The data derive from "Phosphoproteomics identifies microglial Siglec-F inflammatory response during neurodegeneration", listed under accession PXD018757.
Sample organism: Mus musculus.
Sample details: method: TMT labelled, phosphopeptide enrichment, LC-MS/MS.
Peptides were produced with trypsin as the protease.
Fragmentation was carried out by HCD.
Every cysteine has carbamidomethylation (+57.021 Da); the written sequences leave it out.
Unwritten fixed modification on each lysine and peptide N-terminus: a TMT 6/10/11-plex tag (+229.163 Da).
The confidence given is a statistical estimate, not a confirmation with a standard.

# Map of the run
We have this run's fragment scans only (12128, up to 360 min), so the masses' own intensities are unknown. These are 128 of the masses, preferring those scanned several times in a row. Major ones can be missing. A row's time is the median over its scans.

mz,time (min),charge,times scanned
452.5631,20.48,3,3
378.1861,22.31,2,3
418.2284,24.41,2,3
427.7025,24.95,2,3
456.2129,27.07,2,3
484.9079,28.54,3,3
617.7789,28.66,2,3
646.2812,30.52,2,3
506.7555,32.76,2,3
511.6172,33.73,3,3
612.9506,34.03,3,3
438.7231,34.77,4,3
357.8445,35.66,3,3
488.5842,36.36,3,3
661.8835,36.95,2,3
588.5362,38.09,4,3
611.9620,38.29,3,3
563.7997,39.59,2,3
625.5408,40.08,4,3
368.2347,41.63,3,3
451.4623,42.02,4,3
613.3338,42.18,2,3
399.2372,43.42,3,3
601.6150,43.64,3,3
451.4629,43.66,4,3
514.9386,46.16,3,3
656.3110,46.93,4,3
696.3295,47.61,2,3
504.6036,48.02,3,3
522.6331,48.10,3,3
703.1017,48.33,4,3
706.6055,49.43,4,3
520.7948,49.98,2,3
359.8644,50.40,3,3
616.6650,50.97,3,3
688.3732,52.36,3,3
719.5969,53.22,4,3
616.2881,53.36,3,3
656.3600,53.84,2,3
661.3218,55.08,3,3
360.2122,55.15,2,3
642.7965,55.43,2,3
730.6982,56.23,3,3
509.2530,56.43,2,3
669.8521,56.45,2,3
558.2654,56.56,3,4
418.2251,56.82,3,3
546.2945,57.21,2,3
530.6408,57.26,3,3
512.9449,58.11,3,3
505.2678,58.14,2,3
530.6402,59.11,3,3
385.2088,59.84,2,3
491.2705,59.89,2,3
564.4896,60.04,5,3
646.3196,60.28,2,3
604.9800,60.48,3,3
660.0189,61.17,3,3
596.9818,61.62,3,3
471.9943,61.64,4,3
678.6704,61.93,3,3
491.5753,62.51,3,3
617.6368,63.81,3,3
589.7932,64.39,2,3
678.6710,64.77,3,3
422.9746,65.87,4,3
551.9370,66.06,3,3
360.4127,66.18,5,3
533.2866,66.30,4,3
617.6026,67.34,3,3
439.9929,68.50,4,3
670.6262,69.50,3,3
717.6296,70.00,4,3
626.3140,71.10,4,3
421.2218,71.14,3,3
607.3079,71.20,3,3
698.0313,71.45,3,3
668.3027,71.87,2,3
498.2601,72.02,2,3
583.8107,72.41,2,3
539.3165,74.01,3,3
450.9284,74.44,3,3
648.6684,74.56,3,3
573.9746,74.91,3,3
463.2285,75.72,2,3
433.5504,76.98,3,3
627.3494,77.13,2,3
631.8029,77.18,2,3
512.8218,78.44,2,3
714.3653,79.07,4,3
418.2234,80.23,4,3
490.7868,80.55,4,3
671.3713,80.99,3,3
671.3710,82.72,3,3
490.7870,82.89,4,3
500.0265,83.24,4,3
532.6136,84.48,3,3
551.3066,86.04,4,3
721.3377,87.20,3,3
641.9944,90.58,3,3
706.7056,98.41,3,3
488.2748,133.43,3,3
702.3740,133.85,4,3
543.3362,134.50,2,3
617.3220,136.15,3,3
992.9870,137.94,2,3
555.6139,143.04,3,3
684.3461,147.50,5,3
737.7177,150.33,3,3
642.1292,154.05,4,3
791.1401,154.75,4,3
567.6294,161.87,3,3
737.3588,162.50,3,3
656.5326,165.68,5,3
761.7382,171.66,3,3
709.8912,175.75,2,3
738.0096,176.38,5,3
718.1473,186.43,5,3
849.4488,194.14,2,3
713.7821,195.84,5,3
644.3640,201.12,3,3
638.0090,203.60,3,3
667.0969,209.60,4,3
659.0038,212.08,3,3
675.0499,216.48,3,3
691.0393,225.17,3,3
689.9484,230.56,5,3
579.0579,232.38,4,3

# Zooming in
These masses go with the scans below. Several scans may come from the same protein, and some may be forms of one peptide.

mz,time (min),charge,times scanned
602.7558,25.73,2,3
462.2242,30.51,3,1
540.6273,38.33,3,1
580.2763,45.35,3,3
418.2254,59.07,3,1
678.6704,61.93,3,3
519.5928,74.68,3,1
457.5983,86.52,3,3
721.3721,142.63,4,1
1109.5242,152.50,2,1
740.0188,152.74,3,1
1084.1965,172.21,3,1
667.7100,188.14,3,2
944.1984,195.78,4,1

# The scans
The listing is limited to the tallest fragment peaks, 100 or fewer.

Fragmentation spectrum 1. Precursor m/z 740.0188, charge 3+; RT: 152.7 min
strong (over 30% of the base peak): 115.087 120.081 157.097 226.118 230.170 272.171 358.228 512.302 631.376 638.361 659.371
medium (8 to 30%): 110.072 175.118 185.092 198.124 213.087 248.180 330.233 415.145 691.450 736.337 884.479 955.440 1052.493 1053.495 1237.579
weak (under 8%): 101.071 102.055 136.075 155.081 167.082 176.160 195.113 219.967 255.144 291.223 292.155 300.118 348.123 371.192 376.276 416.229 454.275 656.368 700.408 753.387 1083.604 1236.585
Suggested sequence: QPGFPQPSPSDDPSLS[Phospho]PR [very strong, 98%]
From: Protein phosphatase 1 regulatory subunit 14A (Ppp1r14a, Q91VC7)
Ion assignments:
175.12	y1
272.17	y2
736.34	y6
358.23	b1
512.30	b3
659.37	b4
884.48	b6
255.14	y2-17
454.28	y4-98
638.36	y6-98
753.39	y7-98
955.44	y9-98
1052.49	y10-98
1236.59	y12-98
330.23	a1
631.38	a4
155.08	internal PG
157.10	internal PS-28
167.08	internal PS-18
185.09	internal PS
198.12	internal PQ-28
213.09	internal DP
226.12	internal PQ
300.12	internal PSD
415.15	internal PSDD
101.07	immonium Q
120.08	immonium F
230.17	cleaved tag

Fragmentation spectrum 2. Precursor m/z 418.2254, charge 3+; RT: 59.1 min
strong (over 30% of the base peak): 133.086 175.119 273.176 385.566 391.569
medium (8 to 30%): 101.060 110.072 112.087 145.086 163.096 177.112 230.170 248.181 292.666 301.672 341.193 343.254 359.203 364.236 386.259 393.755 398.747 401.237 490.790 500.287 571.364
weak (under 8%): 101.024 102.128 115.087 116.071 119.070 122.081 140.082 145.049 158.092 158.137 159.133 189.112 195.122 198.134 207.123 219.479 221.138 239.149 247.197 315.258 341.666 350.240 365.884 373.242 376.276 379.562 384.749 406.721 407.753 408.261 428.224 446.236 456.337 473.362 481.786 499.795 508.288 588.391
Suggested sequence: LLDRS[Phospho]PSR [strong, 95%]
From: Cyclin-dependent kinase-like 5 (Cdkl5, Q3UTQ8)
Ion assignments:
175.12	y1
359.20	y3
343.25	b1
456.34	b2
571.36	b3
364.24	b4^2
158.09	y1-17
341.19	y3-18
428.22	y4-98
292.67	y5-98^2
406.72	y7-98^2
398.75	b5-98^2
490.79	b7-98^2
315.26	a1
385.57	precursor-98^3
112.09	immonium R-17
230.17	cleaved tag

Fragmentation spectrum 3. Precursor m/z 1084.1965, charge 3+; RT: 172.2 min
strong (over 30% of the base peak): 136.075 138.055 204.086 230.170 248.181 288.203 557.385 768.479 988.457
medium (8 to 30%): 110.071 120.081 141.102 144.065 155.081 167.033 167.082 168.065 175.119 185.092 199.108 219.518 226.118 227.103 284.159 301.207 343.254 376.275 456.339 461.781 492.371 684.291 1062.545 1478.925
Suggested sequence: LLTPNPGYGTQVGTSPAPTT[Phospho]PTEEEDLR [weak, 55%] or LLTPNPGYGTQVGTSPAPT[Phospho]TPTEEEDLR [very weak, 10%] or LLTPNPGY[Phospho]GTQVGTSPAPTTPTEEEDLR [very weak, 10%] or LLTPNPGYGTQVGTS[Phospho]PAPTTPTEEEDLR [very weak, 5%]
Positional isomers that this scan does not fully resolve.
From: Mucolipin-1 (Mcoln1, Q99J21)
Ion assignments, taking the likeliest candidate:
175.12	y1
288.20	y2
988.46	y8
684.29	y11^2
343.25	b1
456.34	b2
557.39	b3
768.48	b5
155.08	internal PG
167.08	internal SP-18
185.09	internal SP
199.11	internal TP
136.08	immonium Y
230.17	cleaved tag

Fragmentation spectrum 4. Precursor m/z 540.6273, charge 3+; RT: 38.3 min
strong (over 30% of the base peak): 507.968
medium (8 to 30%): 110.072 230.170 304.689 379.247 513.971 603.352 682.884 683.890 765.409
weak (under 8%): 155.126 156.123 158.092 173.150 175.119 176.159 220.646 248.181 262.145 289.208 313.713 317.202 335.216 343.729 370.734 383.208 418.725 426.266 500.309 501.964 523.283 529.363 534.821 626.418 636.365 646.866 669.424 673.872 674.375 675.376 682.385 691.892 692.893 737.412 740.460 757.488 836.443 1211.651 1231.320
Suggested sequence: SHS[Phospho]LEAPGKR [very strong, 99%]
From: Disks large-associated protein 3 (Dlgap3, Q6PFD5)
Ion assignments:
175.12	y1
343.73	y4^2
757.49	y5
379.25	y5^2
500.31	y7^2
317.20	b1
158.09	y1-17
669.42	y4-17
335.22	y4-17^2
740.46	y5-17
370.73	y5-17^2
534.82	y8-98^2
603.35	y9-98^2
523.28	b3-98
262.15	b3-98^2
636.37	b4-98
765.41	b5-98
383.21	b5-98^2
836.44	b6-98
418.73	b6-98^2
289.21	a1
426.27	a2
507.97	precursor-98^3
110.07	immonium H
230.17	cleaved tag

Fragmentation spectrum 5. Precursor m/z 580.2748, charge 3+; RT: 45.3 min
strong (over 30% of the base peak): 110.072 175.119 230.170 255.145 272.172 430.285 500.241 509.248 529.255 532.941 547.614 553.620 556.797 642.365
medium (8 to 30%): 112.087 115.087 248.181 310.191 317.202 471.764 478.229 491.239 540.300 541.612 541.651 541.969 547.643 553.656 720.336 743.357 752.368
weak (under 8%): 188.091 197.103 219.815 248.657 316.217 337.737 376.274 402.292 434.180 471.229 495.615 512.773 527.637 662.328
Suggested sequence: SLPDSGRTS[Phospho]PCPR [strong, 90%] or SLPDSGRT[Phospho]SPCPR [very weak, 5%]
Positional isomers that this scan does not fully resolve.
From: Disks large-associated protein 3 (Dlgap3, Q6PFD5)
Ion assignments, taking the likeliest candidate:
175.12	y1
272.17	y2
529.26	y4
317.20	b1
430.29	b2
642.37	b4
471.76	b7^2
255.15	y2-17
500.24	y9-98^2
556.80	b9-98^2
402.29	a2
547.61	precursor-98^3
112.09	immonium R-17
230.17	cleaved tag

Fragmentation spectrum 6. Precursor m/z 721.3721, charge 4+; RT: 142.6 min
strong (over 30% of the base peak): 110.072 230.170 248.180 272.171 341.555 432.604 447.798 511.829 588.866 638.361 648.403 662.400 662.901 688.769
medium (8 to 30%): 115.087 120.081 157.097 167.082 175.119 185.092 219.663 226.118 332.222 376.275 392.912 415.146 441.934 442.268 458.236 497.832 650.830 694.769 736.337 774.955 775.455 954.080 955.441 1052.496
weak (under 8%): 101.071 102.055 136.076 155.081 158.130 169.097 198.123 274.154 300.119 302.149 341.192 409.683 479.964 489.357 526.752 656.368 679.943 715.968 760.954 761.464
Against scan 1, this peptide measures about 664.42 Da heavier. Recurring here: that scan's y1, y2 and y6.
Suggested sequence: GLHKQPGFPQPSPSDDPSLS[Phospho]PR [strong, 95%]
From: Protein phosphatase 1 regulatory subunit 14A (Ppp1r14a, Q91VC7)
Ion assignments:
175.12	y1
272.17	y2
736.34	y6
447.80	b4^2
511.83	b5^2
341.56	b5^3
588.87	b7^2
392.91	b7^3
662.40	b8^2
441.93	b8^3
774.96	b10^2
341.19	y3-98
638.36	y6-98
955.44	y9-98
1052.50	y10-98
526.75	y10-98^2
155.08	internal PG
157.10	internal PS-28
167.08	internal PS-18
185.09	internal PS
198.12	internal QP-28
226.12	internal QP
300.12	internal PSD
302.15	internal PGF
415.15	internal PSDD
101.07	immonium Q
110.07	immonium H
120.08	immonium F
230.17	cleaved tag
662.90	b8^2 M+1
775.46	b10^2 M+1

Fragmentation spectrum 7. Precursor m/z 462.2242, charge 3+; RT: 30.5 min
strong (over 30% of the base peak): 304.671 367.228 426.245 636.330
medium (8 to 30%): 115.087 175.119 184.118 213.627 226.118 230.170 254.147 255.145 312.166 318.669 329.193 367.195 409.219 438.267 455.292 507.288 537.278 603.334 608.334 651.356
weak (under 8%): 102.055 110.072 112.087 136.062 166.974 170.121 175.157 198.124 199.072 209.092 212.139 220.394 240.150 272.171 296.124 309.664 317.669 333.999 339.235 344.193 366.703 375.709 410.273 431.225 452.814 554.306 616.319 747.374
Suggested sequence: HAS[Phospho]EPQPGPR [very strong, 99%]
From: Disks large-associated protein 3 (Dlgap3, Q6PFD5)
Ion assignments:
175.12	y1
272.17	y2
329.19	y3
426.25	y4
213.63	y4^2
554.31	y5
651.36	y6
367.23	b1
184.12	b1^2
438.27	b2
255.15	y2-17
312.17	y3-17
409.22	y4-17
537.28	y5-17
317.67	y6-17^2
507.29	b3-98
254.15	b3-98^2
636.33	b4-98
318.67	b4-98^2
367.20	b5-98^2
431.23	b6-98^2
339.24	a1
410.27	a2
198.12	internal PQ-28
226.12	internal PQ
102.06	immonium E
110.07	immonium H
112.09	immonium R-17
230.17	cleaved tag

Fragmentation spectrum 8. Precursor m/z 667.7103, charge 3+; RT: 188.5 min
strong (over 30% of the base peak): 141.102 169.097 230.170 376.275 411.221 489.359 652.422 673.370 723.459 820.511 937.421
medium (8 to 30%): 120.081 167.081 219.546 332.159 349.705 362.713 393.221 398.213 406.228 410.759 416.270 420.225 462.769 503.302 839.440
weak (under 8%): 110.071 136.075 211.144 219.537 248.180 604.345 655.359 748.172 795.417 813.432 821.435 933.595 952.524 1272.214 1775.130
Suggested sequence: SVSTS[Phospho]PSILPAYLK [strong, 95%]
From: G protein-regulated inducer of neurite outgrowth 3 (Gprin3, Q8BWS5)
Ion assignments:
376.28	y1
489.36	y2
652.42	y3
723.46	y4
820.51	y5
410.76	y5^2
933.60	y6
416.27	b2
503.30	b3
604.35	b4
673.37	b5-98
937.42	b7-18
141.10	internal PA-28
169.10	internal PA
211.14	internal LP
332.16	internal PAY
136.08	immonium Y
230.17	cleaved tag

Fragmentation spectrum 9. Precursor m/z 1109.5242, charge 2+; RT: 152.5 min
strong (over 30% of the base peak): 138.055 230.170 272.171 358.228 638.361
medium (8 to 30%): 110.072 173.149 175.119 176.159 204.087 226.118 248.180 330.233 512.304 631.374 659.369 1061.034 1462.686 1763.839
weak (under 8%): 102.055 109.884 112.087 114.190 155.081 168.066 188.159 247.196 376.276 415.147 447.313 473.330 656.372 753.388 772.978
The same neutral mass as scan 1, at another charge and at about the same time. Recurring here: scan 1's b1, b3, b4, y1 and y2.
Suggested sequence: QPGFPQPSPSDDPSLS[Phospho]PR [moderate, 75%] or QPGFPQPSPSDDPS[Phospho]LSPR [very weak, 15%]
Positional isomers that this scan does not fully resolve.
From: Protein phosphatase 1 regulatory subunit 14A (Ppp1r14a, Q91VC7)
Ion assignments, taking the likeliest candidate:
175.12	y1
272.17	y2
358.23	b1
512.30	b3
659.37	b4
638.36	y6-98
753.39	y7-98
330.23	a1
631.37	a4
155.08	internal PG
226.12	internal PQ
415.15	internal PSDD
112.09	immonium R-17
230.17	cleaved tag

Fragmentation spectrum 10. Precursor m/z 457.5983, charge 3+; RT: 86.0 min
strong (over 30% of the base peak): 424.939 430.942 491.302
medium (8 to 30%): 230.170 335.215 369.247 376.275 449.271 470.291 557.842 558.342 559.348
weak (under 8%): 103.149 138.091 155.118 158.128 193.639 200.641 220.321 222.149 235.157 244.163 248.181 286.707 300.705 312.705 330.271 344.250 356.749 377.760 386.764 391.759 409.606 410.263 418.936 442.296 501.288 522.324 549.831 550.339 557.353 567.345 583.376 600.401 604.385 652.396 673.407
Suggested sequence: RTLS[Phospho]IDK [strong, 95%] or RTIS[Phospho]LDK [very weak, 5%]
The sequence fits with Ile and with Leu.
From: ATP-dependent 6-phosphofructokinase, liver type (Pfkl, P12382) (or a close relative)
Ion assignments, taking the likeliest candidate:
376.28	y1
491.30	y2
604.39	y3
193.64	b1^2
244.16	b2^2
600.40	b3
300.71	b3^2
673.41	y4-98
470.29	b2-17
235.16	b2-18^2
583.38	b3-17
335.22	b4-98^2
391.76	b5-98^2
449.27	b6-98^2
424.94	precursor-98^3
230.17	cleaved tag

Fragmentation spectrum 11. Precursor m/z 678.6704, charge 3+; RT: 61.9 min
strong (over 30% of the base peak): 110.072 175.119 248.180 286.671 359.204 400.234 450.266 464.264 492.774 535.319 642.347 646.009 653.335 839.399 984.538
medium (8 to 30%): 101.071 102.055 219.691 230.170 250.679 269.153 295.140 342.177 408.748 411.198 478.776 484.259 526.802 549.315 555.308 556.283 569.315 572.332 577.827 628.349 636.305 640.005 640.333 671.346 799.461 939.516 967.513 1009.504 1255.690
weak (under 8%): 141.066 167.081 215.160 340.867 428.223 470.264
Suggested sequence: RADLNQGIGEPQS[Phospho]PSR [very strong, 99%]
From: EF-hand domain-containing protein D2 (Efhd2, Q9D8Y0)
Ion assignments:
175.12	y1
359.20	y3
572.33	b3
286.67	b3^2
799.46	b5
400.23	b5^2
464.26	b6^2
984.54	b7
492.77	b7^2
549.32	b8^2
577.83	b9^2
642.35	b10^2
342.18	y3-17
428.22	y4-98
556.28	y5-98
653.34	y6-98
839.40	y8-98
1009.50	y10-98
555.31	b3-17
967.51	b7-17
484.26	b7-17^2
569.32	b9-17^2
646.01	precursor-98^3
101.07	immonium Q
102.06	immonium E
230.17	cleaved tag

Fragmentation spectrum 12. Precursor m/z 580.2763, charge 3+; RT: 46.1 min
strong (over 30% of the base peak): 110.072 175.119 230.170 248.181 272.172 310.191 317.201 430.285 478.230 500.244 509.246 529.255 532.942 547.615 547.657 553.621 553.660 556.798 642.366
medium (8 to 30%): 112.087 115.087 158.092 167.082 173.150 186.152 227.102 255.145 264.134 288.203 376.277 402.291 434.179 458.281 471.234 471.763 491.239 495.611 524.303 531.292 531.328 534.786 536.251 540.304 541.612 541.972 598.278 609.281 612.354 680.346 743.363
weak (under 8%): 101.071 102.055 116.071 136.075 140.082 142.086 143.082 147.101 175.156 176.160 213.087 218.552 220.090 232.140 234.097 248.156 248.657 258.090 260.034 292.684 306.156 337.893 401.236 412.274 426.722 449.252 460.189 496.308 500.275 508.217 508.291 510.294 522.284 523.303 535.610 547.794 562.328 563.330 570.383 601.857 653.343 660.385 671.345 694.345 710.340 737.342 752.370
The same precursor as scan 5. The peaks in common include that scan's b1, b2, b4, b7^2, y1, y2 and y4.
Suggested sequence: SLPDSGRTS[Phospho]PCPR [strong, 95%]
From: Disks large-associated protein 3 (Dlgap3, Q6PFD5)
Ion assignments:
175.12	y1
272.17	y2
529.26	y4
317.20	b1
430.29	b2
642.37	b4
471.76	b7^2
522.28	b8^2
158.09	y1-17
255.15	y2-17
598.28	y5-98
500.24	y9-98^2
412.27	b2-18
556.80	b9-98^2
402.29	a2
547.62	precursor-98^3
112.09	immonium R-17
230.17	cleaved tag

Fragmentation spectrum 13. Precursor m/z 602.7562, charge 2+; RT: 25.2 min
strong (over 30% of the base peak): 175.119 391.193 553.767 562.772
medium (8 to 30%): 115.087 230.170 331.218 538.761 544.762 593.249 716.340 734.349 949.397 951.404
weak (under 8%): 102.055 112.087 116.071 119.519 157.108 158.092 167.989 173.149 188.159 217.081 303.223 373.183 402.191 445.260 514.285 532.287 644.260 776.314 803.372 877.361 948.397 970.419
Suggested sequence: TNS[Phospho]SDSER [strong, 85%] or TNSS[Phospho]DSER [very weak, 10%]
Positional isomers that this scan does not fully resolve.
From: Phosphofurin acidic cluster sorting protein 1 (Pacs1, Q8K212)
Ion assignments, taking the likeliest candidate:
175.12	y1
391.19	y3
593.25	y5
331.22	b1
445.26	b2
157.11	y1-18
158.09	y1-17
373.18	y3-18
776.31	y7-98
514.29	b3-98
716.34	b5-98
803.37	b6-98
303.22	a1
553.77	precursor-98^2
217.08	internal SE
102.06	immonium E
112.09	immonium R-17
230.17	cleaved tag

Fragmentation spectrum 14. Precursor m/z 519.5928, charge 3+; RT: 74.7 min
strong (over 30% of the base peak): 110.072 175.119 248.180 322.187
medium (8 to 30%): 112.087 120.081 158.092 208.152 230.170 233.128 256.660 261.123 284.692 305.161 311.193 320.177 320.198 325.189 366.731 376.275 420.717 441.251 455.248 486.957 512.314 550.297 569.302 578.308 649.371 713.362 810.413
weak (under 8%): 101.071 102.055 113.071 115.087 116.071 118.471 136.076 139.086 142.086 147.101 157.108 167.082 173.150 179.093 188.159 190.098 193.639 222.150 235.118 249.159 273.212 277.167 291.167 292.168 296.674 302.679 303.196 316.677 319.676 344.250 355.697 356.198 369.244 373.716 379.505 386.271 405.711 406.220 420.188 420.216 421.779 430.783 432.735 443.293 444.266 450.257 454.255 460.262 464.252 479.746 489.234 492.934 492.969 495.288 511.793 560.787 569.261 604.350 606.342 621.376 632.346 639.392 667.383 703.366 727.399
Suggested sequence: RGS[Phospho]HPYIDFR [very strong, 99%]
From: High affinity 3',5'-cyclic-AMP phosphodiesterase 7A (Pde7a, P70453)
Ion assignments:
175.12	y1
322.19	y2
550.30	y4
713.36	y5
810.41	y6
405.71	y6^2
386.27	b1
193.64	b1^2
443.29	b2
222.15	b2^2
157.11	y1-18
158.09	y1-17
305.16	y2-17
420.19	y3-17
512.31	b3-98
256.66	b3-98^2
649.37	b4-98
325.19	b4-98^2
373.72	b5-98^2
455.25	b6-98^2
511.79	b7-98^2
569.30	b8-98^2
233.13	internal PY-28
235.12	internal HP
261.12	internal PY
489.23	internal PYID
110.07	immonium H
112.09	immonium R-17
120.08	immonium F
136.08	immonium Y
230.17	cleaved tag

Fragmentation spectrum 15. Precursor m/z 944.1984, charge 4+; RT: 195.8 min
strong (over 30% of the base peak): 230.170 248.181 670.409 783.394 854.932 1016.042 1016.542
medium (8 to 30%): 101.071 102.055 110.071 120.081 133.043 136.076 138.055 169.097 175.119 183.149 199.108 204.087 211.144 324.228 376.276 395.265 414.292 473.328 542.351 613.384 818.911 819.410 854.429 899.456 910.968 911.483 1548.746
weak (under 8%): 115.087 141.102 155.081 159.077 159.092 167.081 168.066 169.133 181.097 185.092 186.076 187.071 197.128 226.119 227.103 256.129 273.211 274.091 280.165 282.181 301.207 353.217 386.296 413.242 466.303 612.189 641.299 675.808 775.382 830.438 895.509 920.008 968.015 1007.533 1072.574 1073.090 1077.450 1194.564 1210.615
Suggested sequence: AIQAGCS[Phospho]QDDDCLPLLAAPASVSGRPGSSFNFR [strong, 90%]
From: Disks large-associated protein 3 (Dlgap3, Q6PFD5)
Ion assignments:
175.12	y1
783.39	y15^2
818.91	y16^2
854.43	y17^2
910.97	y18^2
1016.04	y20^2
1072.57	y21^2
301.21	b1
414.29	b2
542.35	b3
613.38	b4
670.41	b5
830.44	b6
1194.56	y11-17
1548.75	y15-17
1007.53	y20-17^2
899.46	b7-98
273.21	a1
386.30	a2
256.13	internal PAS
324.23	internal LPL
353.22	internal LAAP
395.27	internal PLLA
466.30	internal PLLAA
101.07	immonium Q
120.08	immonium F
133.04	immonium C(cam)
230.17	cleaved tag
819.41	y16^2 M+1
854.93	y17^2 M+1
1016.54	y20^2 M+1

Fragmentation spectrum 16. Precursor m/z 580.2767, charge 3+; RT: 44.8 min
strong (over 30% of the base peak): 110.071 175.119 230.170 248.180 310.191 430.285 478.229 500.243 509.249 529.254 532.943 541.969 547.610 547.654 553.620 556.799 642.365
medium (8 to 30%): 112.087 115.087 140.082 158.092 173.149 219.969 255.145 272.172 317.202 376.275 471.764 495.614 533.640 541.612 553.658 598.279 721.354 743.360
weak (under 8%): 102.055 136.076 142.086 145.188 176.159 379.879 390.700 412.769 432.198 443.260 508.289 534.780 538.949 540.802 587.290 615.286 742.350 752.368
The same precursor as scan 12. Shared peaks include scan 12's b1, b2, b4, b7^2, y1, y2 and y4.
Suggested sequence: SLPDSGRTS[Phospho]PCPR [strong, 95%]
From: Disks large-associated protein 3 (Dlgap3, Q6PFD5)
Ion assignments:
175.12	y1
272.17	y2
432.20	y3
529.25	y4
317.20	b1
430.29	b2
642.37	b4
471.76	b7^2
158.09	y1-17
255.15	y2-17
598.28	y5-98
500.24	y9-98^2
556.80	b9-98^2
112.09	immonium R-17
230.17	cleaved tag

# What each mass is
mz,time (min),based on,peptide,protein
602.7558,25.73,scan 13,TNS[Phospho]SDSER (site uncertain),Pacs1
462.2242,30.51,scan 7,HAS[Phospho]EPQPGPR,Dlgap3
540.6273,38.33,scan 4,SHS[Phospho]LEAPGKR,Dlgap3
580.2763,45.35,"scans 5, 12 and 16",SLPDSGRTS[Phospho]PCPR,Dlgap3
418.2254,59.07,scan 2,LLDRS[Phospho]PSR,Cdkl5
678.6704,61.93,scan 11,RADLNQGIGEPQS[Phospho]PSR,Efhd2
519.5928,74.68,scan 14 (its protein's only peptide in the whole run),RGS[Phospho]HPYIDFR,Pde7a (rests on one peptide)
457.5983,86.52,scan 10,RTLS[Phospho]IDK,Pfkl (or a close relative)
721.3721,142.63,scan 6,GLHKQPGFPQPSPSDDPSLS[Phospho]PR,Ppp1r14a
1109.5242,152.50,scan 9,QPGFPQPSPSDDPSLS[Phospho]PR (site uncertain),Ppp1r14a
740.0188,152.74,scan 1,QPGFPQPSPSDDPSLS[Phospho]PR,Ppp1r14a
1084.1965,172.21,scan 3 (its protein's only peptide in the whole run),LLTPNPGYGTQVGTSPAPTT[Phospho]PTEEEDLR (site uncertain),Mcoln1 (rests on one peptide)
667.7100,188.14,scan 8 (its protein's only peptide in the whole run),SVSTS[Phospho]PSILPAYLK,Gprin3 (rests on one peptide)
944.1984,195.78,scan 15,AIQAGCS[Phospho]QDDDCLPLLAAPASVSGRPGSSFNFR,Dlgap3

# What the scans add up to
- Scans 1, 6 and 9: 2 peptides of Protein phosphatase 1 regulatory subunit 14A (Ppp1r14a, Q91VC7). These scans cover residues 117-138 of its 147 residues.
- Scans 4, 5, 7, 12, 15 and 16: 4 peptides of Disks large-associated protein 3 (Dlgap3, Q6PFD5). These scans cover residues 183-192, 504-536, 710-719 and 779-791 of its 977 residues.